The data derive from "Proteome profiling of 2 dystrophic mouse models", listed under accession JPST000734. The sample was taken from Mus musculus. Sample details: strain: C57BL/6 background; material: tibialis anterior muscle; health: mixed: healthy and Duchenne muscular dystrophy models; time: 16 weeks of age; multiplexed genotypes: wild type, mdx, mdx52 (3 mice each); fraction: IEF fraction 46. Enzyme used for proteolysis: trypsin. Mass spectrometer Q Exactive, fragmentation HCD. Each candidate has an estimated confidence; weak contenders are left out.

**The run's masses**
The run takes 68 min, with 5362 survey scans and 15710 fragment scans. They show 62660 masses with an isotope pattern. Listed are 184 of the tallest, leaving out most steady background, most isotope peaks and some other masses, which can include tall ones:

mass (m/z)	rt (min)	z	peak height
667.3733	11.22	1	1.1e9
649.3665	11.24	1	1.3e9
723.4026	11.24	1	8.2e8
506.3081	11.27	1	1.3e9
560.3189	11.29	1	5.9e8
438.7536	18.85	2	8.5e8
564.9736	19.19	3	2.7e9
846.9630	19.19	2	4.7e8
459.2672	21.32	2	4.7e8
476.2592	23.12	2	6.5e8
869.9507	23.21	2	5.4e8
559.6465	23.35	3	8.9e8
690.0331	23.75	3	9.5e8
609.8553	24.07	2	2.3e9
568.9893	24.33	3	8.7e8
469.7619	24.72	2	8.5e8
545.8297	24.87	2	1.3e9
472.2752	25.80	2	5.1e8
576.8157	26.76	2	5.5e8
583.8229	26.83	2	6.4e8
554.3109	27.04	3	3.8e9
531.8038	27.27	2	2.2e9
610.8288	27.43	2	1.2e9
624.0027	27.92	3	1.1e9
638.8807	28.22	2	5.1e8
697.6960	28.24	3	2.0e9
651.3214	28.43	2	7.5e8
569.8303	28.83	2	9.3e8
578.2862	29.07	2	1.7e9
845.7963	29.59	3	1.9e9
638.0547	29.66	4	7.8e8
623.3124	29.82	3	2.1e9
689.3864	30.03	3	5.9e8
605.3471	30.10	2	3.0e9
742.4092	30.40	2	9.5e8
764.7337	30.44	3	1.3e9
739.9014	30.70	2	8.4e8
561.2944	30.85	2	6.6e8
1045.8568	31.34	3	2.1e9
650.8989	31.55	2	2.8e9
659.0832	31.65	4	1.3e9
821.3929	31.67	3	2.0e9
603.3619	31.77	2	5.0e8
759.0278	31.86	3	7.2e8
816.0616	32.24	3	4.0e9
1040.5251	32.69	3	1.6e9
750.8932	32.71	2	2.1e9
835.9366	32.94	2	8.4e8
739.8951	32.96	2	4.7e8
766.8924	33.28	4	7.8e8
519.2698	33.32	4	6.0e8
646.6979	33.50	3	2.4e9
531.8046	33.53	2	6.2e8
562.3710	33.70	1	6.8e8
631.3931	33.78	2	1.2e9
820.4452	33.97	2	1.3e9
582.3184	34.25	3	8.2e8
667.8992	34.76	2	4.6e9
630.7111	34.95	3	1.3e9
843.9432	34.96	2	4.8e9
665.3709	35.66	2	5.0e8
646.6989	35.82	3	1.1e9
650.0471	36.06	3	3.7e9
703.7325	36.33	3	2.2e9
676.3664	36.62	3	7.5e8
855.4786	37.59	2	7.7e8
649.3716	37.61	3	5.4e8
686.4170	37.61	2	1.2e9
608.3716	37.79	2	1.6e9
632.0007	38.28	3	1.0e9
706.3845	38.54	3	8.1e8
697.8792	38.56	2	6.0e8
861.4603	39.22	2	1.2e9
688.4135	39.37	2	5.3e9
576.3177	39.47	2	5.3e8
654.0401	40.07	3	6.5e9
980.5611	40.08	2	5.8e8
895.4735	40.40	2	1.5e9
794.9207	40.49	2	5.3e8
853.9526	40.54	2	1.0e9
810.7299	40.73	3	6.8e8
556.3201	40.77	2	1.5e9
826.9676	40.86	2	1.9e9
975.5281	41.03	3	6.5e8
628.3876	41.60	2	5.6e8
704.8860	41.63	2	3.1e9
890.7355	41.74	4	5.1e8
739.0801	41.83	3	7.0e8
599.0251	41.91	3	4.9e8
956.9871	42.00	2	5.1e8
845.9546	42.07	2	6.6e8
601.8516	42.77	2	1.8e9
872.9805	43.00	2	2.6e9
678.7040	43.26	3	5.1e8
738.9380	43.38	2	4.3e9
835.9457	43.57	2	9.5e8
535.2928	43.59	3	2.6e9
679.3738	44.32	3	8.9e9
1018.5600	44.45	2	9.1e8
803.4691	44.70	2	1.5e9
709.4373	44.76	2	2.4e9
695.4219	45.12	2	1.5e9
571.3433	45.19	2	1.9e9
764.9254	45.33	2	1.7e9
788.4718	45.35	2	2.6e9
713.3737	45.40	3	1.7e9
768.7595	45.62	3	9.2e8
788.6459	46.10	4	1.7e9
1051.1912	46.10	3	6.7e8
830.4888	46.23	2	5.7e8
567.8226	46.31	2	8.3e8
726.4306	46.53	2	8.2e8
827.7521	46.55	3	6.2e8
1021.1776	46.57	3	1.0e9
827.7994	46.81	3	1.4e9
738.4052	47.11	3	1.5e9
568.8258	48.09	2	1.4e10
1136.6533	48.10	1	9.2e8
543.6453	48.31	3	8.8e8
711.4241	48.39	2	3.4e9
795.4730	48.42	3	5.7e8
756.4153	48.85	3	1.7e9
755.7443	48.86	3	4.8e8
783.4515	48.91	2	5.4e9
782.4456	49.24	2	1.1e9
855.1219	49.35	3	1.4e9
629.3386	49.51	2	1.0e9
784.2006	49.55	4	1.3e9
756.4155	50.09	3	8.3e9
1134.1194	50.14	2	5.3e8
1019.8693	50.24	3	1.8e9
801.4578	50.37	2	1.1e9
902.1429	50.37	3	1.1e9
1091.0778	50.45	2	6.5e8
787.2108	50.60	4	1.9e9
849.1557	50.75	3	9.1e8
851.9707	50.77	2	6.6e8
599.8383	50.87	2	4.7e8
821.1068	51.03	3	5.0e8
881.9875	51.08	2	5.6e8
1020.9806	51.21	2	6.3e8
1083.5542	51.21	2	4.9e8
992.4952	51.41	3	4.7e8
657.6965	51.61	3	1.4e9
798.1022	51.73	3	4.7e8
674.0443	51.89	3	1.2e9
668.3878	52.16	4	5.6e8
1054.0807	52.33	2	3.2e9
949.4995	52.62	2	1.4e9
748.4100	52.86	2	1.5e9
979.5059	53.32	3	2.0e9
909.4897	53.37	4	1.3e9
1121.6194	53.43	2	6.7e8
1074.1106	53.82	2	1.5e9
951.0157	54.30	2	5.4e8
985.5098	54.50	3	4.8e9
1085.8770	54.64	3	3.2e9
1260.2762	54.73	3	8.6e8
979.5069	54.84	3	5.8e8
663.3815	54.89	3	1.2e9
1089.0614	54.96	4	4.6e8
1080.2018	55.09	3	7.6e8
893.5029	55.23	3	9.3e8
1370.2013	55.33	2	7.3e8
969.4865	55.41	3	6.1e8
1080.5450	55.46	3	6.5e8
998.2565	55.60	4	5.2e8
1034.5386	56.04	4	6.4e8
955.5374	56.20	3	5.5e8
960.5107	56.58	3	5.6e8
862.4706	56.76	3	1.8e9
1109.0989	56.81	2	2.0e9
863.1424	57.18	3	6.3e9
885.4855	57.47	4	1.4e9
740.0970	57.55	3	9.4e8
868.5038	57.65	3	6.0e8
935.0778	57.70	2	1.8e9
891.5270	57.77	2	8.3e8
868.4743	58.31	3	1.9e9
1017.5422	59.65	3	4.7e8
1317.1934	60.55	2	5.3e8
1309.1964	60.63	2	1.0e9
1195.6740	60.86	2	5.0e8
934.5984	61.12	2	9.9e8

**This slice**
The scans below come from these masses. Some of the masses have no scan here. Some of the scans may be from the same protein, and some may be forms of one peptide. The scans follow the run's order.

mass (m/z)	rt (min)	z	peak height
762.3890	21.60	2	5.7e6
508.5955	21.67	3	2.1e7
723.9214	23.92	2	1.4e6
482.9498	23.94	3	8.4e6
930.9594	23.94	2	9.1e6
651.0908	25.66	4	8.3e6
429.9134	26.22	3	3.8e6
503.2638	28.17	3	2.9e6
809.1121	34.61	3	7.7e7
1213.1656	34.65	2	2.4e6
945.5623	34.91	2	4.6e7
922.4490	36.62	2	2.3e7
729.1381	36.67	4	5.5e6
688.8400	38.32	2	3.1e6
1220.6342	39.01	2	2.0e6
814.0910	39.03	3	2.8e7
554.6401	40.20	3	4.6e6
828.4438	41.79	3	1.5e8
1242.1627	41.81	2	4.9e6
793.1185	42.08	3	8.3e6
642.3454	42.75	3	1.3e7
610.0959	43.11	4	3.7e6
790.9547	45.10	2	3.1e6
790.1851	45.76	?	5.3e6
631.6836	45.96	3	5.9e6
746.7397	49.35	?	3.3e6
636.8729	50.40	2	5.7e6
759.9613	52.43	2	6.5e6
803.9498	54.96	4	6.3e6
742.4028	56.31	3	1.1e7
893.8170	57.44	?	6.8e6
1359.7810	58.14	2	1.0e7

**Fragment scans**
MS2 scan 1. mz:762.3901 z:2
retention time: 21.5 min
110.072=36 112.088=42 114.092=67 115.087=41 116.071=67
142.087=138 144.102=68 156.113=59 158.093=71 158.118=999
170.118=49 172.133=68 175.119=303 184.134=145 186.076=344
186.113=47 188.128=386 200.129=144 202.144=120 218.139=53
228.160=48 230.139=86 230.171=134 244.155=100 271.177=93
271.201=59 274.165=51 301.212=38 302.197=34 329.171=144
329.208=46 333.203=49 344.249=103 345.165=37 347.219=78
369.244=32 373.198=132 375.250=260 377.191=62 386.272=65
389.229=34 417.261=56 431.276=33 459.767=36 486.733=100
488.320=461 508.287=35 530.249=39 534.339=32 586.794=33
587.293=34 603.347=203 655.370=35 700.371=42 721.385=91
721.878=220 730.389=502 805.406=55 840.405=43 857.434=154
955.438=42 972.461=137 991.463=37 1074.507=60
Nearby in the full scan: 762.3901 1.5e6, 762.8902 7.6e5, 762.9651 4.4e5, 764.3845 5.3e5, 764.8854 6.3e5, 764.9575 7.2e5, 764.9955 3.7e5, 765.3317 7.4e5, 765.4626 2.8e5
Candidates:
1) [TMT6plex]-RM[Oxidation]GESDDSILR (99%)
What each peak is: precursor-CH4SO²⁺ 730.389 | y(4) 488.320 | y(1) 175.119 | y(5) 603.347 | b(6)-CH4SO 857.434 | b(7)-CH4SO 972.461 | intact tag 230.171 | y(2)-NH3 271.177 | y(1)-NH3 158.093 | b(1) 386.272 | y(10)-CH4SO 1074.507 | y(7) 805.406 | Imm-R-NH3 112.088 | y(9) 991.463 | b(4)-CH4SO 655.370

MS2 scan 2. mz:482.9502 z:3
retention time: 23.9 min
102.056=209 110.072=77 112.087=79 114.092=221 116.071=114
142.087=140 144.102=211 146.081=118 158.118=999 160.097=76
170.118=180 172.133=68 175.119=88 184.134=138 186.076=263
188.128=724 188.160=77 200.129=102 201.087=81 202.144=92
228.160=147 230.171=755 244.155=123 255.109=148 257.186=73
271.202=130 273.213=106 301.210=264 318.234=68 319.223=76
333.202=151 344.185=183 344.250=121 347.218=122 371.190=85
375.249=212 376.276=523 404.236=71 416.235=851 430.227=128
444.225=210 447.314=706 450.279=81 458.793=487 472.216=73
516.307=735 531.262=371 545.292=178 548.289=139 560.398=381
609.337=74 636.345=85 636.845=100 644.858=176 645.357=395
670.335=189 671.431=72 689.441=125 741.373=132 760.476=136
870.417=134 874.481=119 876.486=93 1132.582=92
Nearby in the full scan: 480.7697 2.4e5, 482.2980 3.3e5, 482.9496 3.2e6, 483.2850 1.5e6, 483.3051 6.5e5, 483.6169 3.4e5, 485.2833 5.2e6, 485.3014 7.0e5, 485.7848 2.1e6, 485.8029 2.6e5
Candidates:
1) [TMT6plex]-ADDRAELAK[TMT6plex] (99%)
What each peak is: b(2) 416.235 | intact tag 230.171 | y(7)²⁺ 516.307 | y(2) 447.314 | y(1) 376.276 | y(6)²⁺ 458.793 | y(3) 560.398 | b(3) 531.262 | b(1) 301.210 | b(6)²⁺ 444.225 | Imm-E 102.056 | b(4)-NH3 670.335 | b(4)²⁺ 344.185 | y(5) 760.476 | b(6)-NH3 870.417 | b(5)-NH3 741.373 | y(4) 689.441 | a(1) 273.213 | b(5)-NH3²⁺ 371.190 | y(6)-NH3²⁺ 450.279 | internal-AE 201.087 | Imm-R-NH3 112.087 | internal-DRAE 472.216 | y(4)-H2O 671.431

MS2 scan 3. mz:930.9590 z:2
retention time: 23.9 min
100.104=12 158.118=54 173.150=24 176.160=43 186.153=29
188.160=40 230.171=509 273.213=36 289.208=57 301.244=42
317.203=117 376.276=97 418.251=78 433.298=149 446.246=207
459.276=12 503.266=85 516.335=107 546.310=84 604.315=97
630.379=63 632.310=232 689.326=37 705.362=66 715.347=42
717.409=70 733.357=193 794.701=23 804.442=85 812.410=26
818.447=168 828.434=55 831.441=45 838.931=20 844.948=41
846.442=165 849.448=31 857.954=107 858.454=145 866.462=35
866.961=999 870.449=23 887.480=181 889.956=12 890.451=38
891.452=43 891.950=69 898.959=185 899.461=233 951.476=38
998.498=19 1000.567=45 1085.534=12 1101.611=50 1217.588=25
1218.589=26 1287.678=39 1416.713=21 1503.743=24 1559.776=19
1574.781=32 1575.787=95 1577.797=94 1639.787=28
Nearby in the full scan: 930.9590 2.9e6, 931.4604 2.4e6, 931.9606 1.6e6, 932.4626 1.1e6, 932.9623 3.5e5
Candidates:
1) [TMT6plex]-SEGETIM[Oxidation]SSNM[Oxidation]GK[TMT6plex] (99%)
What each peak is: intact tag 230.171 | precursor-CH4SO²⁺ iso1 899.461 | b(4) 632.310 | b(2) 446.246 | b(5) 733.357 | precursor-CH4SO²⁺ 898.959 | a(6) 818.447 | b(6) 846.442 | y(2) 433.298 | b(1) 317.203 | y(3)-CH4SO 516.335 | a(4) 604.315 | y(1) 376.276 | y(6)-CH4SO 804.442 | b(3) 503.266 | a(2) 418.251 | y(5)-CH4SO 717.409 | a(5) 705.362 | y(4)-CH4SO 630.379 | a(1) 289.208 | b(6)-H2O 828.434 | b(5)-H2O 715.347 | y(7)-CH4SO 951.476 | b(10)-CH4SO iso1 1218.589 | b(10)-CH4SO 1217.588

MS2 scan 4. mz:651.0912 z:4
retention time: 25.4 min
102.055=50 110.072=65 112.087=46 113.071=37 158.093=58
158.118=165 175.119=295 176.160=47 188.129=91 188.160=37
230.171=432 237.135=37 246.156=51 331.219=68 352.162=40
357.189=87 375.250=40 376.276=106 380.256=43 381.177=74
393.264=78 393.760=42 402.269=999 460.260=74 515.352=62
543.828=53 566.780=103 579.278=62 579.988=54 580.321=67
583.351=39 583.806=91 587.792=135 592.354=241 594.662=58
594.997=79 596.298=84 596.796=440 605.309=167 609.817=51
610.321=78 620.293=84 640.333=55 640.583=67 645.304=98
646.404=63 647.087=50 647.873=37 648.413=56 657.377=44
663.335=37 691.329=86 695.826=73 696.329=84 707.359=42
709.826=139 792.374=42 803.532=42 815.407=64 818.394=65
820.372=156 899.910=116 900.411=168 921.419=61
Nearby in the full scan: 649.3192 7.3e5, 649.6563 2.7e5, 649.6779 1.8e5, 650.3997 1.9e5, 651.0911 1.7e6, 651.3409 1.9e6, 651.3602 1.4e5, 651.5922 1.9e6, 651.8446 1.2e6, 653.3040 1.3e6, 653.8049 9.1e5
Candidates:
1) [TMT6plex]-TEC[Carbamidomethyl]AETPRDEPPADGTLK[TMT6plex]R (99%)
What each peak is: y(5)²⁺ 402.269 | intact tag 230.171 | y(1) 175.119 | y(9)²⁺ 592.354 | b(14)²⁺ iso1 900.411 | b(5) 820.372 | b(10)²⁺ 709.826 | b(8)²⁺ 587.792 | b(14)²⁺ 899.910 | b(9)²⁺ 645.304 | b(4) 691.329 | b(3) 620.293 | y(14)³⁺ iso1 594.997 | y(5)-H2O²⁺ 393.264 | internal-PPAD 381.177 | b(2) 460.260 | b(1) 331.219 | b(8)-NH3²⁺ 579.278 | y(2)-NH3 515.352 | b(6) 921.419 | y(1)-NH3 158.093 | y(14)³⁺ 594.662 | y(8)²⁺ 543.828 | Imm-E 102.055 | Imm-R-NH3 112.087 | y(5) 803.532 | y(5)-NH3²⁺ 393.760 | a(5) 792.374 | y(9)-H2O²⁺ 583.351 | a(4) 663.335 | y(10)-H2O²⁺ 647.873

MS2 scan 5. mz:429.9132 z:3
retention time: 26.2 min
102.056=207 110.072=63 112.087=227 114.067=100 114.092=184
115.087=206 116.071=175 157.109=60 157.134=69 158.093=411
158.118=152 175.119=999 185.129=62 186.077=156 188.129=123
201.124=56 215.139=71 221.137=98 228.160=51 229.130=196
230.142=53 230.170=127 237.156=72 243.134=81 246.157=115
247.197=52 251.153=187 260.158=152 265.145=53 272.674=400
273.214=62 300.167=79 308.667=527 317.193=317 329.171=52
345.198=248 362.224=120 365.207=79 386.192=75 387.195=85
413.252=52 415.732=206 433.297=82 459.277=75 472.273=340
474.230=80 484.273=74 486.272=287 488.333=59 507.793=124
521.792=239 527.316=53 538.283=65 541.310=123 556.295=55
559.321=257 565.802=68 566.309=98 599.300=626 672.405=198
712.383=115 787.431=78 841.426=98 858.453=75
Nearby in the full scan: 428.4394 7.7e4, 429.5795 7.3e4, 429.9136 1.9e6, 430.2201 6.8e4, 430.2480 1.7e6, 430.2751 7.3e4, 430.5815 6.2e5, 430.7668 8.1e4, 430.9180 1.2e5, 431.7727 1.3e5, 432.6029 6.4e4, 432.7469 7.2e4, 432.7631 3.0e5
Candidates:
1) [TMT6plex]-DRDLELAAR (99%)
What each peak is: y(1) 175.119 | b(3)-NH3 599.300 | b(3)²⁺ 308.667 | y(1)-NH3 158.093 | y(8)²⁺ 472.273 | y(3) 317.193 | b(6)²⁺ 486.272 | y(5) 559.321 | b(1) 345.198 | b(7)²⁺ 521.792 | Imm-R-NH3 112.087 | Imm-E 102.056 | y(6) 672.405 | y(2)-NH3 229.130 | b(2)²⁺ 251.153 | intact tag 230.170 | y(5)-H2O 541.310 | y(2) 246.157 | b(4)-NH3 712.383 | b(5)-NH3 841.426 | internal-LE 243.134 | b(4)²⁺ 365.207 | y(3)-NH3 300.167 | y(7) 787.431 | b(5) 858.453 | b(2)-NH3 484.273 | internal-LE-CO 215.139 | internal-LA-CO 157.134 | internal-LA 185.129 | y(1)-H2O 157.109 | y(4)-NH3 413.252

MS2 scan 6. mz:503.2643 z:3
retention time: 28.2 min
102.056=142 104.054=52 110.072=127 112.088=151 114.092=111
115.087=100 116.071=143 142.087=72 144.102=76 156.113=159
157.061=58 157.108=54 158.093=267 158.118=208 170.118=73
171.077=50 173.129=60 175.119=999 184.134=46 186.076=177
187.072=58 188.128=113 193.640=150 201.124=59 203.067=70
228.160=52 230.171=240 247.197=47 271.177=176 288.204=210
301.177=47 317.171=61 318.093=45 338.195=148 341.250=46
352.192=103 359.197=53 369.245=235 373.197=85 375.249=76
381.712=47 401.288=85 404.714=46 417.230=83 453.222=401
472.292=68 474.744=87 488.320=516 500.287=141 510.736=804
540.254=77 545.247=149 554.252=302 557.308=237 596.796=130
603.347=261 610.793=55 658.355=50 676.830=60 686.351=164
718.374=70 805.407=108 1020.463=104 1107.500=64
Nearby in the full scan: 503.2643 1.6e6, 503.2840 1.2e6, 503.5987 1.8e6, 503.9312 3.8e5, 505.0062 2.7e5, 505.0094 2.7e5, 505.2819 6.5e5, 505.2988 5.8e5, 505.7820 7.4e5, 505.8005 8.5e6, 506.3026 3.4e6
Compared with scan 1, the neutral mass is about 15.99 Da lighter. Recurring here: scan 1's y(1), y(4), y(5) and y(7).
Candidates:
1) [TMT6plex]-RMGESDDSILR (99%)
What each peak is: y(1) 175.119 | b(7)²⁺ 510.736 | y(4) 488.320 | b(6)²⁺ 453.222 | b(8)²⁺ 554.252 | y(1)-NH3 158.093 | y(5) 603.347 | intact tag 230.171 | b(3)-NH3 557.308 | y(2) 288.204 | y(2)-NH3 271.177 | b(4)-NH3 686.351 | Imm-R-NH3 112.088 | b(1)²⁺ 193.640 | b(8)-H2O²⁺ 545.247 | Imm-E 102.056 | b(2)-NH3 500.287 | y(7) 805.407 | b(7) 1020.463 | b(4)²⁺ 352.192 | y(3) 401.288 | internal-SD 203.067 | y(6) 718.374 | b(8) 1107.500 | internal-SI-CO 173.129 | internal-SI 201.124 | internal-GE 187.072 | b(9)²⁺ 610.793 | y(1)-H2O 157.108 | Imm-M 104.054 | internal-SDD 318.093

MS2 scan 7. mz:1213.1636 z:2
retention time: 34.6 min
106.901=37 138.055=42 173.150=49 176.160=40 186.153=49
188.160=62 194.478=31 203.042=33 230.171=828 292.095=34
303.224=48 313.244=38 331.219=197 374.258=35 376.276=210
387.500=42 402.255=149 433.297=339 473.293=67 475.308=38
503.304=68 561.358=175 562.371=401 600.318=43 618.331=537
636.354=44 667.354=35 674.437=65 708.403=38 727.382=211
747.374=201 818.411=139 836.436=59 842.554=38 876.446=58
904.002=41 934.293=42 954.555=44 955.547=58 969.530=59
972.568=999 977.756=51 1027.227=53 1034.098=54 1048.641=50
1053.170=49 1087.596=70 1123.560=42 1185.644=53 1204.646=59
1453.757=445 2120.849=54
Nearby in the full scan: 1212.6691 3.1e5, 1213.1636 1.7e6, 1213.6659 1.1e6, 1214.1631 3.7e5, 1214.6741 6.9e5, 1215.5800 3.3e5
Candidates:
1) [TMT6plex]-TATDEAYK[TMT6plex]DPSNLQGK[TMT6plex] (99%)
What each peak is: y(7) 972.568 | intact tag 230.171 | b(4) 618.331 | b(9) 1453.757 | y(2) 433.297 | b(9)²⁺ 727.382 | y(1) 376.276 | b(5) 747.374 | b(1) 331.219 | y(3) 561.358 | b(2) 402.255 | b(6) 818.411 | y(8) 1087.596 | b(3) 503.304 | internal-K[TMT6plex]D 473.293 | y(4) 674.437 | precursor-NH3²⁺ 1204.646 | b(12)²⁺ 876.446 | y(7)-NH3 955.547 | a(1) 303.224 | y(7)-H2O 954.555 | internal-YK[TMT6plex]D 636.354 | b(4)-H2O 600.318 | a(3) 475.308 | a(2) 374.258

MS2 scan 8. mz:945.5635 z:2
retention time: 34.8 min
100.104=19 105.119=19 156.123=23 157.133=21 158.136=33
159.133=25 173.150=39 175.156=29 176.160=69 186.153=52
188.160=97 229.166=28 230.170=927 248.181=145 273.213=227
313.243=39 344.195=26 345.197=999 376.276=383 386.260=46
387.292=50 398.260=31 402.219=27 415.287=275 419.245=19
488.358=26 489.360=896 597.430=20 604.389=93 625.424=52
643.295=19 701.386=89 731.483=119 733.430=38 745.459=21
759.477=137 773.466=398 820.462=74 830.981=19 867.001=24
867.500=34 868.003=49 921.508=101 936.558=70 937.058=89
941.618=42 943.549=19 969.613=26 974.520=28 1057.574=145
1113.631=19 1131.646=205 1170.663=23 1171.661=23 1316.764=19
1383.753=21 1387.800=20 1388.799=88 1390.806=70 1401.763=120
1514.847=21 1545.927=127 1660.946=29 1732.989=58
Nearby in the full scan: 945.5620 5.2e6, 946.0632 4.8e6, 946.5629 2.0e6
Candidates:
1) [TMT6plex]-N[Deamidated]GK[TMT6plex]PITSEDIK[TMT6plex] (99%)
What each peak is: b(1) 345.197 | intact tag 230.170 | y(2) 489.360 | y(10)²⁺ 773.466 | y(1) 376.276 | internal-GK[TMT6plex] 415.287 | y(8) 1131.646 | b(3) 759.477 | y(10) 1545.927 | b(9) 1401.763 | a(3) 731.483 | y(6) 921.508 | y(3) 604.389 | b(9)²⁺ 701.386 | precursor-H2O²⁺ iso1 937.058 | y(5) 820.462 | precursor-H2O²⁺ 936.558 | internal-GK[TMT6plex]PI 625.424 | internal-GK[TMT6plex]-CO 387.292 | a(5) 941.618 | y(4) 733.430 | b(2) 402.219 | b(5) 969.613 | b(9)-H2O 1383.753 | b(10) 1514.847 | internal-PITSED 643.295 | y(8)-H2O 1113.631

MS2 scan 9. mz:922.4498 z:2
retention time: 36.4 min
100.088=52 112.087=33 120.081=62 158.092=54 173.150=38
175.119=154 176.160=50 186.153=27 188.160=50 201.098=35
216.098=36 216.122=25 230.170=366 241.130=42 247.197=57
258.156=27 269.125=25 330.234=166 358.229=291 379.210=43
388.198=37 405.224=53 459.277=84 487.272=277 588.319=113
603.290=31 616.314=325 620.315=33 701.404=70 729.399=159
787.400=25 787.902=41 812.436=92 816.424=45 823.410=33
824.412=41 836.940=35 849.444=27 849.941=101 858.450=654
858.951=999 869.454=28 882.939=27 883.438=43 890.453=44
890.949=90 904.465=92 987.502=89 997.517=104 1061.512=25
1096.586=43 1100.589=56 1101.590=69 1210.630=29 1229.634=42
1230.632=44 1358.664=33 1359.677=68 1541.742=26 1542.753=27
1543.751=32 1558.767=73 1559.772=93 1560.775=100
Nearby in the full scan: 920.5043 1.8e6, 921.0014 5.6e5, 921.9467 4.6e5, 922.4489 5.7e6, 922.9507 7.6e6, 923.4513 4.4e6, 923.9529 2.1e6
Candidates:
1) [TMT6plex]-QEELM[Oxidation]GQVNTFM[Oxidation]R (99%)
What each peak is: intact tag 230.170 | b(3) 616.314 | b(1) 358.229 | b(2) 487.272 | a(1) 330.234 | b(4) 729.399 | y(1) 175.119 | a(3) 588.319 | b(7)-CH4SO 997.517 | b(5)-CH4SO 812.436 | y(8)-CH4SO 904.465 | precursor-CH4SO²⁺ iso1 890.949 | a(2) 459.277 | a(4) 701.404 | Imm-F 120.081 | y(1)-NH3 158.092 | y(3)-CH4SO 405.224 | precursor-CH4SO²⁺ 890.453 | b(8)-CH4SO 1096.586 | y(5)-CH4SO 620.315 | Imm-R-NH3 112.087 | b(9)-CH4SO 1210.630 | b(6)-CH4SO 869.454 | y(2)-CH4SO 258.156 | b(7) 1061.512

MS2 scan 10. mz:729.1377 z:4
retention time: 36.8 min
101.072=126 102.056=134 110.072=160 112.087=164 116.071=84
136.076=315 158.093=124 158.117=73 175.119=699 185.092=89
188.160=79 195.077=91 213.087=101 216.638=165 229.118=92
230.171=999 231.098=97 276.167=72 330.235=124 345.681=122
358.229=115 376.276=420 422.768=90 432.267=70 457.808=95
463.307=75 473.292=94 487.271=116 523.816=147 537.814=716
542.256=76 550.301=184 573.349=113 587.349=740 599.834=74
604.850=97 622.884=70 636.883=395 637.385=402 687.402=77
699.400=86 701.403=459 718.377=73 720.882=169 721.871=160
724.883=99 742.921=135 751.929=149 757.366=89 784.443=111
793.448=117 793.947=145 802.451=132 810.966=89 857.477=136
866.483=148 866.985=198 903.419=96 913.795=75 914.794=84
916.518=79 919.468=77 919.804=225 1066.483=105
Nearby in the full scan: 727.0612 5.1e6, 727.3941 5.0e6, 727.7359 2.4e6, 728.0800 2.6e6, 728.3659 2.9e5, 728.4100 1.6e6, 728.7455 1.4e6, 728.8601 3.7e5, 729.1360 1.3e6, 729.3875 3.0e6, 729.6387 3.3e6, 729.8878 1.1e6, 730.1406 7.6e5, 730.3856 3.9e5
Candidates:
1) [TMT6plex]-GAEK[TMT6plex]TEVVETTQVYTEEETRR (99%)
What each peak is: intact tag 230.171 | b(7)²⁺ 587.349 | b(6)²⁺ 537.814 | y(1) 175.119 | b(9)²⁺ 701.403 | b(8)²⁺ iso1 637.385 | b(8)²⁺ 636.883 | Imm-Y 136.076 | b(12)²⁺ iso1 866.985 | y(3)²⁺ 216.638 | Imm-R-NH3 112.087 | b(10)²⁺ 751.929 | b(12)²⁺ 866.483 | b(11)-NH3²⁺ 793.947 | b(12)-H2O²⁺ 857.477 | b(10)-H2O²⁺ 742.921 | Imm-E 102.056 | b(11)²⁺ 802.451 | Imm-Q 101.072 | y(1)-NH3 158.093 | a(2) 330.235 | y(5)²⁺ 345.681 | b(11)-H2O²⁺ 793.448 | b(3) 487.271 | b(2) 358.229 | y(8)-NH3 1066.483 | internal-TE-H2O 213.087 | precursor-NH3⁴⁺ 724.883 | internal-TE 231.098 | y(7)-NH3 903.419 | b(5)²⁺ 473.292 | internal-EV 229.118 | b(4)²⁺ 422.768 | y(8)²⁺ 542.256 | y(3) 432.267

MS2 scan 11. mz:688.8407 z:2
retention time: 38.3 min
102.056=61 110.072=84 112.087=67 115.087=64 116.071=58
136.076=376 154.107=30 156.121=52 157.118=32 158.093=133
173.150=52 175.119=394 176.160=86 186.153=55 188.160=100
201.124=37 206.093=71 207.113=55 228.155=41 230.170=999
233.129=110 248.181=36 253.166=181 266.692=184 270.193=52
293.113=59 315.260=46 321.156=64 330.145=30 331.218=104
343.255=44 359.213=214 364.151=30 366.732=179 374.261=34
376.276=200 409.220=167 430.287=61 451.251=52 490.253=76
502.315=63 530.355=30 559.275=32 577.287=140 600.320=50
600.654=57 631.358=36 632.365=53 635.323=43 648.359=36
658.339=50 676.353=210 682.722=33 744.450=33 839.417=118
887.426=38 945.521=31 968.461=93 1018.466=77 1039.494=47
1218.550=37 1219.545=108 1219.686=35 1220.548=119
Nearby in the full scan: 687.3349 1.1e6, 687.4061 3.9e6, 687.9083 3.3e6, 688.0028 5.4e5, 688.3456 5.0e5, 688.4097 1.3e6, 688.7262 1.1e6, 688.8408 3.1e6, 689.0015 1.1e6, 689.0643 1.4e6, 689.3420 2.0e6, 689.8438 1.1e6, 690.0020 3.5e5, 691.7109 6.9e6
Candidates:
1) [TMT6plex]-EMSVYEAYR (99%)
What each peak is: intact tag 230.170 | y(1) 175.119 | Imm-Y 136.076 | b(1) 359.213 | b(4) 676.353 | y(3) 409.220 | b(3) 577.287 | y(1)-NH3 158.093 | b(5) 839.417 | a(1) 331.218 | b(6) 968.461 | y(8) 1018.466 | b(2) 490.253 | Imm-R-NH3 112.087 | y(2)-NH3 321.156 | Imm-E 102.056 | b(4)-H2O 658.339 | b(7) 1039.494 | y(7) 887.426 | a(4) 648.359 | b(3)-H2O 559.275 | internal-YEA 364.151

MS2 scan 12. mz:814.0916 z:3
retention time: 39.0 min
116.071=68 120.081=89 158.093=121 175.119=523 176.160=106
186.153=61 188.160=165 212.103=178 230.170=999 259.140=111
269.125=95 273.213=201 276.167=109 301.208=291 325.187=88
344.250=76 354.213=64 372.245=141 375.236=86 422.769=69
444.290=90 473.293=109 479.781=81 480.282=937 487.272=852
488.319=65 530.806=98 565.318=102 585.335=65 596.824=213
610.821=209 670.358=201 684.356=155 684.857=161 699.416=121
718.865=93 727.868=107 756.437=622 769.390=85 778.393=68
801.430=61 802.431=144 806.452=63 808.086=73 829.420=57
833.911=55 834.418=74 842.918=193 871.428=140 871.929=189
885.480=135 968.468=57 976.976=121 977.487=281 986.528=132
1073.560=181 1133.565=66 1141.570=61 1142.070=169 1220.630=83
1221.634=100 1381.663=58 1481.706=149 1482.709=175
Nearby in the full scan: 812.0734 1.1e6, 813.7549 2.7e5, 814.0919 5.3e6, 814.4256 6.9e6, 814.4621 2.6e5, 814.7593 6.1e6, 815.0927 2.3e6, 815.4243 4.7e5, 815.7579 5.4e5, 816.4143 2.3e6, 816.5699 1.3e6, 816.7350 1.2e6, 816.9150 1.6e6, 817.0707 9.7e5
Candidates:
1) [TMT6plex]-AADK[TMT6plex]DTC[Carbamidomethyl]FSTEGPNLVTR (99%)
What each peak is: intact tag 230.170 | b(5)²⁺ 480.282 | b(3) 487.272 | y(7) 756.437 | y(1) 175.119 | b(1) 301.208 | b(7)²⁺ 610.821 | a(1) 273.213 | b(11)²⁺ 842.918 | b(12)²⁺ iso1 871.929 | y(10) 1073.560 | internal-PN 212.103 | y(13) iso1 1482.709 | b(8)²⁺ iso1 684.857 | b(8)²⁺ 684.356 | y(13) 1481.706 | b(2) 372.245 | b(12)²⁺ 871.428 | y(8) 885.480 | y(9) 986.528 | y(1)-NH3 158.093 | b(14)²⁺ 976.976 | y(6) 699.416 | y(2)-NH3 259.140 | internal-DK[TMT6plex] 473.293 | y(2) 276.167 | b(9)²⁺ 727.868 | b(7) iso1 1221.634 | b(6)²⁺ 530.806 | internal-GPN 269.125 | b(9)-H2O²⁺ 718.865 | Imm-F 120.081 | internal-PNL 325.187 | y(3) 375.236 | b(10)-H2O²⁺ 769.390 | b(7) 1220.630 | a(2) 344.250 | b(11)-H2O²⁺ iso1 834.418 | precursor-H2O³⁺ 808.086 | b(4)²⁺ 422.769 | b(10)²⁺ 778.393 | y(5)-NH3 585.335 | y(4) 488.319 | b(14)-NH3²⁺ 968.468 | b(11)-H2O²⁺ 833.911

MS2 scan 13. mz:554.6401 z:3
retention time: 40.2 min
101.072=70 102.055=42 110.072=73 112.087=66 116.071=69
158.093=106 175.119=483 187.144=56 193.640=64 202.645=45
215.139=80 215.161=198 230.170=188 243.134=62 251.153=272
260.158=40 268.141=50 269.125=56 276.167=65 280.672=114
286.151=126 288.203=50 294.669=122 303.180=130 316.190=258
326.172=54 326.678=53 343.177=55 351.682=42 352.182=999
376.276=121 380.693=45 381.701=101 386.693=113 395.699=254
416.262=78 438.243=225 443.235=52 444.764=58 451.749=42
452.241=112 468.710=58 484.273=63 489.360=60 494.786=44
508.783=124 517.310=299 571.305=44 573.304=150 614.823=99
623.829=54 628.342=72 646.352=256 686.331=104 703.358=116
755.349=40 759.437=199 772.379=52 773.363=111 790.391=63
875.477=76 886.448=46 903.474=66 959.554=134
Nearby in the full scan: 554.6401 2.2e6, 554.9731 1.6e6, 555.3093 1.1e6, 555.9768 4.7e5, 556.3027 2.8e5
Candidates:
1) [TMT6plex]-RDSDSILETLQR (99%)
What each peak is: b(4)²⁺ 352.182 | y(1) 175.119 | y(4) 517.310 | b(2)²⁺ 251.153 | y(5) 646.352 | b(5)²⁺ 395.699 | y(6) 759.437 | intact tag 230.170 | b(8)²⁺ 573.304 | y(8) 959.554 | y(2) 303.180 | y(2)-NH3 286.151 | b(7)²⁺ 508.783 | b(3)²⁺ 294.669 | b(4) 703.358 | b(5)-H2O²⁺ 386.693 | b(6)²⁺ 452.241 | b(5)-NH3 773.363 | y(1)-NH3 158.093 | b(4)-NH3 686.331 | b(9)-H2O²⁺ 614.823 | internal-TL 215.139 | y(3) 416.262 | a(6) 875.477 | y(5)-H2O 628.342 | Imm-Q 101.072 | Imm-R-NH3 112.087 | b(6) 903.474 | b(1)²⁺ 193.640 | b(5) 790.391 | b(2)-NH3 484.273 | internal-LE 243.134 | internal-TL-CO 187.144 | b(4)-H2O²⁺ 343.177 | b(9)²⁺ 623.829 | b(6)-H2O²⁺ 443.235 | b(5)-H2O 772.379 | b(6)-NH3 886.448 | b(3)-NH3 571.305 | Imm-E 102.055

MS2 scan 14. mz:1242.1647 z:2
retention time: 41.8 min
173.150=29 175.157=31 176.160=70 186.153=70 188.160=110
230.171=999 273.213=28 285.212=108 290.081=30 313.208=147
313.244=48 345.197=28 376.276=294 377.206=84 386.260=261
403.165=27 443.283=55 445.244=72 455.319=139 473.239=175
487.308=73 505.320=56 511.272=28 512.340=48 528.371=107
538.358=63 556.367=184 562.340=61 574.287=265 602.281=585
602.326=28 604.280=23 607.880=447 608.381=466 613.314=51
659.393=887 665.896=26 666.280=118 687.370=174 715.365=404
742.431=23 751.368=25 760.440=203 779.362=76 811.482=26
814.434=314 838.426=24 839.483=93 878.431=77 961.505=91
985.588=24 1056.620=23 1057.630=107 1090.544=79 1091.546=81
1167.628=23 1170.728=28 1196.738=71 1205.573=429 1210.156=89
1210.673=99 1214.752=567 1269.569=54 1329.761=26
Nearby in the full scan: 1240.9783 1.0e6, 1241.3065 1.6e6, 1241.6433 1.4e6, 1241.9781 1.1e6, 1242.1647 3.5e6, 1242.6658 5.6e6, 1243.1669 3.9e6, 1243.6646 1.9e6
Candidates:
1) [TMT6plex]-M[Oxidation]C[Carbamidomethyl]EIVFEDPK[TMT6plex]TPGEK[TMT6plex] (99%)
What each peak is: intact tag 230.171 | y(4) 659.393 | b(3)-CH4SO 602.281 | y(7) 1214.752 | y(7)²⁺ iso1 608.381 | y(7)²⁺ 607.880 | b(8)-CH4SO 1205.573 | b(4)-CH4SO 715.365 | b(5)-CH4SO 814.434 | y(1) 376.276 | y(5) 760.440 | internal-PK[TMT6plex]T 556.367 | b(2)-CH4SO 473.239 | b(3) 666.280 | internal-PK[TMT6plex]TPGE 839.483 | b(6)-CH4SO 961.505 | precursor-CH4SO²⁺ 1210.156 | b(1) 377.206 | b(7)-CH4SO iso1 1091.546 | b(7)-CH4SO 1090.544 | b(5) 878.431 | b(4) 779.362 | y(2)-H2O 487.308 | y(7)-H2O 1196.738 | internal-PK[TMT6plex]T-H2O 538.358 | y(3) 562.340 | y(2) 505.320 | b(8) 1269.569 | internal-C[Carbamidomethyl]EI 403.165 | a(4) 751.368 | y(5)-H2O 742.431

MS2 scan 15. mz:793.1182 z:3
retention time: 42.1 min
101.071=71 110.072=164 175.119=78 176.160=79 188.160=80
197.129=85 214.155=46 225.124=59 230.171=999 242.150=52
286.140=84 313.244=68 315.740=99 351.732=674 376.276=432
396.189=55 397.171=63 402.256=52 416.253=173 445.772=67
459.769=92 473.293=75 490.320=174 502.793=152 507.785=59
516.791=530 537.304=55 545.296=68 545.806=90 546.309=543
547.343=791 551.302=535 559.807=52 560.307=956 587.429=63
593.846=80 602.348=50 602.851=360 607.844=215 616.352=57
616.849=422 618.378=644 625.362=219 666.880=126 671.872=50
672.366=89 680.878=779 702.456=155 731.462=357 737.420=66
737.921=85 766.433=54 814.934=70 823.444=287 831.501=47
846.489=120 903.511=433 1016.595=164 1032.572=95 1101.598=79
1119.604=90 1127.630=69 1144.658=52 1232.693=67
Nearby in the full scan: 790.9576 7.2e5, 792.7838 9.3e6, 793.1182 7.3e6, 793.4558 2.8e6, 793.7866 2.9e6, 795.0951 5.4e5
Candidates: no peptide assigned

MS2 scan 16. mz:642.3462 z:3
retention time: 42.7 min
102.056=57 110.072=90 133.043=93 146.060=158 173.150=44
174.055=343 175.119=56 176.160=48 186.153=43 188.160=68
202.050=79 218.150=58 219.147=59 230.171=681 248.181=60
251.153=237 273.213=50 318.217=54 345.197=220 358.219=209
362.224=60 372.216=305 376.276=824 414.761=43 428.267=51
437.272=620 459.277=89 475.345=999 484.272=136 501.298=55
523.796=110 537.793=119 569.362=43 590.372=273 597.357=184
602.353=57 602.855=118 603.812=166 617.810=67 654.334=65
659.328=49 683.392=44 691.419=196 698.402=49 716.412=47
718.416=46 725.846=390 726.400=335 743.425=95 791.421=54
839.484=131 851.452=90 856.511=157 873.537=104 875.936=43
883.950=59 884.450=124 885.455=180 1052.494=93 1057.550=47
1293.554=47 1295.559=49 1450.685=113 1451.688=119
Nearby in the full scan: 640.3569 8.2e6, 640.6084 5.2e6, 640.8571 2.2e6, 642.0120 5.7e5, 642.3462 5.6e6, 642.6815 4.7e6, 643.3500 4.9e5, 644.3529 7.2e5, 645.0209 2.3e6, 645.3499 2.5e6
Candidates:
1) [TMT6plex]-DRLELW[Dioxidation]C[Carbamidomethyl]TDVK[TMT6plex] (90%)
What each peak is: y(2) 475.345 | y(1) 376.276 | intact tag 230.171 | b(9)²⁺ 725.846 | b(4)-NH3 726.400 | b(4)²⁺ 372.216 | y(3) 590.372 | b(2)²⁺ 251.153 | b(1) 345.197 | y(4) 691.419 | b(3)-NH3 597.357 | b(5) 856.511 | b(2)-NH3 484.272 | b(5)-NH3 839.484 | b(9) iso1 1451.688 | b(6)²⁺ 537.793 | b(9) 1450.685 | b(4) 743.425 | Imm-C(cam) 133.043 | y(6)-NH3 1052.494 | y(5) 851.452 | b(7)²⁺ 617.810 | Imm-E 102.056 | b(2) 501.298 | b(8)-H2O²⁺ 659.328 | b(6)-NH3 1057.550

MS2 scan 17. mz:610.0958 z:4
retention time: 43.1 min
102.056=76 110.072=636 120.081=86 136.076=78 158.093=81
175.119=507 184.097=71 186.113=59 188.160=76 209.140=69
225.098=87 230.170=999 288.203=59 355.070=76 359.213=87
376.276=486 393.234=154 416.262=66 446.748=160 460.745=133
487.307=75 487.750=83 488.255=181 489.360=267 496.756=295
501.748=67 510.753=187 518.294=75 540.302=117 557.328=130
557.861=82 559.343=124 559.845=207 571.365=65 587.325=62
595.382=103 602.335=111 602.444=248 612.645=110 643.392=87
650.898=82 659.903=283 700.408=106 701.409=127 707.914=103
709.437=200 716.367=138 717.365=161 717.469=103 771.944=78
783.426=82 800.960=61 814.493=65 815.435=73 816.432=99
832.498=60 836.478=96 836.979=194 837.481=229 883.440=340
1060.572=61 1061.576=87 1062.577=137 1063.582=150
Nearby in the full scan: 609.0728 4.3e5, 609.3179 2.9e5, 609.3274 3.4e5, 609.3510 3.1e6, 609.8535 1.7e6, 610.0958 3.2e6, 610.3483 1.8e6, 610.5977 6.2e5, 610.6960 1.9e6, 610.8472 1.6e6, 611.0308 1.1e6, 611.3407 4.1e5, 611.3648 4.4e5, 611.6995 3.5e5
Candidates:
1) [TMT6plex]-YFK[Succinyl]DHVEK[TMT6plex]DDIIK[TMT6plex] (90%)
What each peak is: intact tag 230.170 | Imm-H 110.072 | y(1) 376.276 | b(4) 883.440 | y(7)²⁺ 659.903 | y(2) 489.360 | y(3) 602.444 | y(8)²⁺ 709.437 | b(5)²⁺ 510.753 | internal-EK[TMT6plex]DD 717.365 | b(1) 393.234 | y(10)³⁺ 557.328 | b(2) 540.302 | internal-EK[TMT6plex]D 602.335 | b(10)³⁺ 612.645 | y(6)²⁺ 595.382 | y(4) 717.469 | Imm-F 120.081 | y(7)-H2O²⁺ 650.898 | Imm-Y 136.076 | Imm-E 102.056 | b(5)-H2O²⁺ 501.748 | y(5)-H2O 814.493 | y(5) 832.498

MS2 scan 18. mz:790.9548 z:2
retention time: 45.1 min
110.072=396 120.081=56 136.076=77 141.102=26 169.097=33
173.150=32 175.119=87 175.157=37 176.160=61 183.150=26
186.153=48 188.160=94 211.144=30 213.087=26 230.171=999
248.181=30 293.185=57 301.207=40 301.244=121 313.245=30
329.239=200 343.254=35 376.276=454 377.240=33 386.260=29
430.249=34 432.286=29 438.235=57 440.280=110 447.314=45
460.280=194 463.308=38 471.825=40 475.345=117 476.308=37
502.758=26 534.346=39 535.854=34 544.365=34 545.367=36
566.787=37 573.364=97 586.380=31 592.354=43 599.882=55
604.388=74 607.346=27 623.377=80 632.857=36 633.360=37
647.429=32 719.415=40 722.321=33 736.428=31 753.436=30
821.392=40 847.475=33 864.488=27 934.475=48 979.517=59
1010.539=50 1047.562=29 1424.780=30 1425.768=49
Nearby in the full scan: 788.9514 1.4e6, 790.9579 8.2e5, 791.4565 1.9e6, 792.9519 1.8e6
Candidates:
1) [TMT6plex]-AEM[Dioxidation]EVLLASK[TMT6plex] (90%)
What each peak is: intact tag 230.171 | y(1) 376.276 | b(6) 934.475 | b(5) 821.392 | b(1) 301.207 | y(3) 534.346 | y(2) 463.308 | b(2) 430.249 | b(4) 722.321 | y(4) 647.429 | b(7) 1047.562

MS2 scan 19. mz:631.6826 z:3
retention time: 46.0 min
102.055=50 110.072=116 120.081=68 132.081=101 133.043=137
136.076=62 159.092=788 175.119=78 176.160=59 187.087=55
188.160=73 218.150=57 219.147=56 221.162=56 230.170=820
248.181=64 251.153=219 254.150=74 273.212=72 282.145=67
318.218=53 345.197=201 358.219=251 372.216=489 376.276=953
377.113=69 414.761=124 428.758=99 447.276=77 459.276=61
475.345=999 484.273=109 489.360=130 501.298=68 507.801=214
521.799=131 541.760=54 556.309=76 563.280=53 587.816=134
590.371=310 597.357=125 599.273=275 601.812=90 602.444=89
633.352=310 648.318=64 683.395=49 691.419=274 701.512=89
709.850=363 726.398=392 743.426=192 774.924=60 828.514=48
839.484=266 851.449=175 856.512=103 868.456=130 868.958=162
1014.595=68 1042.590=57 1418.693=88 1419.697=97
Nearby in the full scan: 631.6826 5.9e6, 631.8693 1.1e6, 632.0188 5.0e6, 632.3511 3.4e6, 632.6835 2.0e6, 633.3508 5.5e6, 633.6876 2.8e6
Against scan 16, this peptide measures about 31.99 Da lighter. Recurring here: scan 16's b(4), b(4)²⁺, b(5), y(1), y(2), y(3), y(4) and y(5). Moved by the same mass, divided by the ion's charge: scan 16's b(6)²⁺ to 521.799, b(7)²⁺ to 601.812, b(9) to 1418.693, b(9)²⁺ to 709.850.
Candidates:
1) [TMT6plex]-DRLELWC[Carbamidomethyl]TDVK[TMT6plex] (99%)
What each peak is: y(2) 475.345 | y(1) 376.276 | intact tag 230.170 | Imm-W 159.092 | b(4)²⁺ 372.216 | b(4)-NH3 726.398 | b(9)²⁺ 709.850 | y(3) 590.371 | y(4) 691.419 | b(5)-NH3 839.484 | b(2)²⁺ 251.153 | b(1) 345.197 | b(4) 743.426 | y(5) 851.449 | Imm-C(cam) 133.043 | b(6)²⁺ 521.799 | b(3)-NH3 597.357 | b(2)-NH3 484.273 | b(5) 856.512 | b(5)²⁺ 428.758 | b(9) iso1 1419.697 | b(7)²⁺ 601.812 | b(9) 1418.693 | internal-C[Carbamidomethyl]TD 377.113 | b(2) 501.298 | a(6) 1014.595 | y(10)²⁺ 774.924 | b(6) 1042.590 | Imm-E 102.055 | a(5) 828.514

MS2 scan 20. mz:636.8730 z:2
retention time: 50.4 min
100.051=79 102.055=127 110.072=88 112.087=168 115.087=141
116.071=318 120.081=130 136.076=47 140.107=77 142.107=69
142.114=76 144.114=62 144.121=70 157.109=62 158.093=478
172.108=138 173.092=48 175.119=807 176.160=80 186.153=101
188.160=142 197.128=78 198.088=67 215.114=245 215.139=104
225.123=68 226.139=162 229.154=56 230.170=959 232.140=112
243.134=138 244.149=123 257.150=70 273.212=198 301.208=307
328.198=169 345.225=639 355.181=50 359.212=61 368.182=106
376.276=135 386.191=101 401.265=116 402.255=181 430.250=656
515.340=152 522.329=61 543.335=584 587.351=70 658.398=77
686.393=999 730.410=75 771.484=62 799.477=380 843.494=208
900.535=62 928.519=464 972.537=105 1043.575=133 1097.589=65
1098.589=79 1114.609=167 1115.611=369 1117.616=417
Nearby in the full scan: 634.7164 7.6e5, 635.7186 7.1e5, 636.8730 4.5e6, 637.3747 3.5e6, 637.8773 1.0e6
Candidates:
1) [TMT6plex]-AELE[Methyl]LELGR (90%)
What each peak is: b(4) 686.393 | intact tag 230.170 | y(1) 175.119 | b(2) 430.250 | y(3) 345.225 | b(3) 543.335 | y(1)-NH3 158.093 | b(6) 928.519 | b(5) 799.477 | b(1) 301.208 | y(2)-NH3 215.114 | y(7) 843.494 | a(1) 273.212 | a(2) 402.255 | y(3)-NH3 328.198 | Imm-R-NH3 112.087 | a(3) 515.340 | internal-EL 243.134 | Imm-E 102.055 | y(2) 232.140 | internal-ELE[Methyl]-H2O 368.182 | y(8) 972.537 | internal-EL-CO 215.139 | internal-ELE[Methyl] 386.191 | a(4) 658.398 | y(6) 730.410 | internal-LE[Methyl] 257.150 | y(5) 587.351 | internal-EL-H2O 225.123 | y(1)-H2O 157.109 | a(5) 771.484 | internal-LE[Methyl]-CO 229.154

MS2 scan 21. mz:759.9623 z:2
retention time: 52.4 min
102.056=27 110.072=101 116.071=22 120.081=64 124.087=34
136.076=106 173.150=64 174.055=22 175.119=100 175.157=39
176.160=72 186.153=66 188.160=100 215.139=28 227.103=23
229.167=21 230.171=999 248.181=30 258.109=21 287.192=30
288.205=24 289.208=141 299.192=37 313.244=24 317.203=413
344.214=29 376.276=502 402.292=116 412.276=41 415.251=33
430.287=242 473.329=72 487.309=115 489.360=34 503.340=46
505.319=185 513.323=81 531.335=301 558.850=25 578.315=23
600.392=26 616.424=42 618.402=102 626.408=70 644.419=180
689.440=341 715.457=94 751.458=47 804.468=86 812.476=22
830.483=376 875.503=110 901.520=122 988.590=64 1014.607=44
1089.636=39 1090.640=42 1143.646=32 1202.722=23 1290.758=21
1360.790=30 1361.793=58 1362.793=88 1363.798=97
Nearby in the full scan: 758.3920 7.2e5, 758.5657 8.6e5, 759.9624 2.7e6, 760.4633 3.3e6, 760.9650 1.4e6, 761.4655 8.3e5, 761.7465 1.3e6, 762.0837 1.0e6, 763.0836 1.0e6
Candidates:
1) [TMT6plex]-SLTLADALEK[TMT6plex] (99%)
What each peak is: intact tag 230.171 | y(1) 376.276 | b(1) 317.203 | b(6) 830.483 | y(4) 689.440 | b(3) 531.335 | b(2) 430.287 | y(2) 505.319 | b(4) 644.419 | a(1) 289.208 | b(7) 901.520 | a(2) 402.292 | y(2)-H2O 487.309 | y(6) 875.503 | y(3) 618.402 | b(5) 715.457 | y(5) 804.468 | b(3)-H2O 513.323 | b(4)-H2O 626.408 | y(7) 988.590 | a(3) 503.340 | b(8) 1014.607 | a(4) 616.424 | y(8) iso1 1090.640 | b(2)-H2O 412.276 | y(8) 1089.636 | b(9) 1143.646 | internal-LT 215.139 | Imm-E 102.056 | y(3)-H2O 600.392 | y(9) 1202.722 | b(6)-H2O 812.476 | internal-ADA 258.109

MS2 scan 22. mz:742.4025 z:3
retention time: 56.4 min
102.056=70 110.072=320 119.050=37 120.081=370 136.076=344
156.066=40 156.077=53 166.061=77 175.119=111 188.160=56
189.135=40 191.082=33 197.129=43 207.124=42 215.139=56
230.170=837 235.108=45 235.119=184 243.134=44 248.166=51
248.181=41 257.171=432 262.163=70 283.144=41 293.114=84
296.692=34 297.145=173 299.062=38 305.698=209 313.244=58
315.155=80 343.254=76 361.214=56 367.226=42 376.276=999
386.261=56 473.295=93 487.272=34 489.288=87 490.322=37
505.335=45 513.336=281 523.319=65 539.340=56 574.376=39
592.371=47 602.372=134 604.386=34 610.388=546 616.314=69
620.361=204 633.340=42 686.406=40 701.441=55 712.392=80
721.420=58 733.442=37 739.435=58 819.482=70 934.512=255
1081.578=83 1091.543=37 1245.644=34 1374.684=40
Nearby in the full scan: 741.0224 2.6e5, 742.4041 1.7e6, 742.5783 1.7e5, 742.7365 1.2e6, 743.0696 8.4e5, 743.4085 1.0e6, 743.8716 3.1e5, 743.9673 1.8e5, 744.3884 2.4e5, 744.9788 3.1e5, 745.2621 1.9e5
Candidates:
1) [TMT6plex]-TIFK[Succinyl]DFYELEPHK[TMT6plex] (90%)
What each peak is: y(1) 376.276 | intact tag 230.170 | y(3) 610.388 | y(2)²⁺ 257.171 | Imm-F 120.081 | Imm-Y 136.076 | Imm-H 110.072 | y(2) 513.336 | b(5) 934.512 | y(3)²⁺ 305.698 | internal-PH 235.119 | internal-YE 293.114 | b(6) 1081.578 | Imm-E 102.056 | b(4) 819.482 | y(4) 739.435 | y(4)-H2O 721.420 | internal-EL-CO 215.139 | y(4)-H2O²⁺ 361.214 | internal-EL 243.134 | internal-PH-CO 207.124

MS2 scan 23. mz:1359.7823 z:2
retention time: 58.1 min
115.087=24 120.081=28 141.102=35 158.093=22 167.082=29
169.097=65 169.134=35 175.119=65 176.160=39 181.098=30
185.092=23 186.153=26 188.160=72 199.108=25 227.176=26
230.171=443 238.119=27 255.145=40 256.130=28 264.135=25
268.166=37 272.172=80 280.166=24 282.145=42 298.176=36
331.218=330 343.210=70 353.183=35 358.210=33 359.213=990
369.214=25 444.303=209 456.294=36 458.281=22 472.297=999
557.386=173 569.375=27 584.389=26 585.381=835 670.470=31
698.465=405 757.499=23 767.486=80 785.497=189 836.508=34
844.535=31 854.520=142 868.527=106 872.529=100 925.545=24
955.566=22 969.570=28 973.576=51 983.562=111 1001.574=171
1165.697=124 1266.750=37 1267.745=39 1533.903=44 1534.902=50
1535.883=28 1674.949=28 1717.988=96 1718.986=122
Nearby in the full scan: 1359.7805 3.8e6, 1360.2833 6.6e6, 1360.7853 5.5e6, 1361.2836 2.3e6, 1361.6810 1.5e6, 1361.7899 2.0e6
Candidates:
1) [TMT6plex]-ELILSSEPSPAVTPVTPTTLIAPR (99%)
What each peak is: b(2) 472.297 | b(1) 359.213 | b(3) 585.381 | intact tag 230.171 | b(4) 698.465 | a(1) 331.218 | a(2) 444.303 | b(5) 785.497 | a(3) 557.386 | b(7) 1001.574 | b(6)-H2O 854.520 | y(11) 1165.697 | y(17) iso1 1718.986 | b(7)-H2O 983.562 | y(8) 868.527 | b(6) 872.529 | y(17) 1717.988 | y(2) 272.172 | b(5)-H2O 767.486 | y(3) 343.210 | y(1) 175.119 | internal-PA 169.097 | a(7) 973.576 | y(15) iso1 1534.902 | y(15) 1533.903 | internal-PSP 282.145 | y(2)-NH3 255.145 | y(12) iso1 1267.745 | internal-PAV 268.166 | y(12) 1266.750 | internal-VTP 298.176 | y(4) 456.294 | internal-PSPA 353.183 | internal-PA-CO 141.102 | a(6) 844.535 | a(4) 670.470 | internal-TP-H2O 181.098 | internal-PS-H2O 167.082 | internal-SPA 256.130 | y(9) 969.570 | y(5) 569.375 | internal-SPA-H2O 238.119 | internal-LI 227.176 | internal-PAVT 369.214 | internal-TP 199.108 | internal-PSP-H2O 264.135 | internal-VTP-H2O 280.166 | a(5) 757.499 | internal-PS 185.092 | y(1)-NH3 158.093

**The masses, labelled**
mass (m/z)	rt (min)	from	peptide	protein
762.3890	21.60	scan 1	[TMT6plex]-RM[Oxidation]GESDDSILR	Rps21
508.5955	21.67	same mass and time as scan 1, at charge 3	[TMT6plex]-RM[Oxidation]GESDDSILR	Rps21
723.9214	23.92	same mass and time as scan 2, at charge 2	[TMT6plex]-ADDRAELAK[TMT6plex]	Alb
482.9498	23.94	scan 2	[TMT6plex]-ADDRAELAK[TMT6plex]	Alb
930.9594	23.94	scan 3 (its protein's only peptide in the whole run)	[TMT6plex]-SEGETIM[Oxidation]SSNM[Oxidation]GK[TMT6plex]	Arcn1 (rests on one peptide)
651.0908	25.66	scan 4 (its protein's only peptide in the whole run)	[TMT6plex]-TEC[Carbamidomethyl]AETPRDEPPADGTLK[TMT6plex]R	Ppp5c (rests on one peptide)
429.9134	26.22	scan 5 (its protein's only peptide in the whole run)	[TMT6plex]-DRDLELAAR	Trak2 (rests on one peptide)
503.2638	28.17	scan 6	[TMT6plex]-RMGESDDSILR	Rps21
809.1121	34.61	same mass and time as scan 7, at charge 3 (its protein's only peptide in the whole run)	[TMT6plex]-TATDEAYK[TMT6plex]DPSNLQGK[TMT6plex]	Sptan1 (rests on one peptide)
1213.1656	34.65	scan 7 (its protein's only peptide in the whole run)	[TMT6plex]-TATDEAYK[TMT6plex]DPSNLQGK[TMT6plex]	Sptan1 (rests on one peptide)
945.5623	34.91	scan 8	[TMT6plex]-N[Deamidated]GK[TMT6plex]PITSEDIK[TMT6plex]	Pfkm
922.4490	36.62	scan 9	[TMT6plex]-QEELM[Oxidation]GQVNTFM[Oxidation]R	Dguok
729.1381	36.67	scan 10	[TMT6plex]-GAEK[TMT6plex]TEVVETTQVYTEEETRR	Plec
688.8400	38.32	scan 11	[TMT6plex]-EMSVYEAYR	Plec
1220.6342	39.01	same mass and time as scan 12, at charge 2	[TMT6plex]-AADK[TMT6plex]DTC[Carbamidomethyl]FSTEGPNLVTR	Alb
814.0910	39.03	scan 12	[TMT6plex]-AADK[TMT6plex]DTC[Carbamidomethyl]FSTEGPNLVTR	Alb
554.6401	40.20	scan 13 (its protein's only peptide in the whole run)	[TMT6plex]-RDSDSILETLQR	Ndufv2 (rests on one peptide)
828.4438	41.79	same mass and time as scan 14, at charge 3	[TMT6plex]-M[Oxidation]C[Carbamidomethyl]EIVFEDPK[TMT6plex]TPGEK[TMT6plex]	Eprs1
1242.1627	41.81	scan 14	[TMT6plex]-M[Oxidation]C[Carbamidomethyl]EIVFEDPK[TMT6plex]TPGEK[TMT6plex]	Eprs1
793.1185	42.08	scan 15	no label	-
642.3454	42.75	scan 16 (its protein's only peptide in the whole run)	[TMT6plex]-DRLELW[Dioxidation]C[Carbamidomethyl]TDVK[TMT6plex]	Psmd13 (rests on one peptide)
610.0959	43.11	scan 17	[TMT6plex]-YFK[Succinyl]DHVEK[TMT6plex]DDIIK[TMT6plex]	Klhl41
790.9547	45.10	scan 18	[TMT6plex]-AEM[Dioxidation]EVLLASK[TMT6plex]	Plec
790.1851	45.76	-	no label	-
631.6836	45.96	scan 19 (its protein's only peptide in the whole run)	[TMT6plex]-DRLELWC[Carbamidomethyl]TDVK[TMT6plex]	Psmd13 (rests on one peptide)
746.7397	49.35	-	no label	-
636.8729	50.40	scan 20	[TMT6plex]-AELE[Methyl]LELGR	Plec
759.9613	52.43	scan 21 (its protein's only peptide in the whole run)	[TMT6plex]-SLTLADALEK[TMT6plex]	Ifrd2 (rests on one peptide)
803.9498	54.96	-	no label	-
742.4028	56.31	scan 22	[TMT6plex]-TIFK[Succinyl]DFYELEPHK[TMT6plex]	Pygm
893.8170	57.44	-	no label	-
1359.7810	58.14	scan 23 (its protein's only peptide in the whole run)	[TMT6plex]-ELILSSEPSPAVTPVTPTTLIAPR	Snx2 (rests on one peptide)

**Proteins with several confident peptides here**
- Scans 2 and 12: 2 peptides of Albumin (Alb, P07724). These scans cover residues 278-286 and 585-602 of its 608 residues.
- Scans 10, 11, 18 and 20: 4 peptides of Plectin (Plec, Q9QXS1). These scans cover residues 1907-1916, 2087-2095, 3689-3709 and 4295-4303 of its 4691 residues.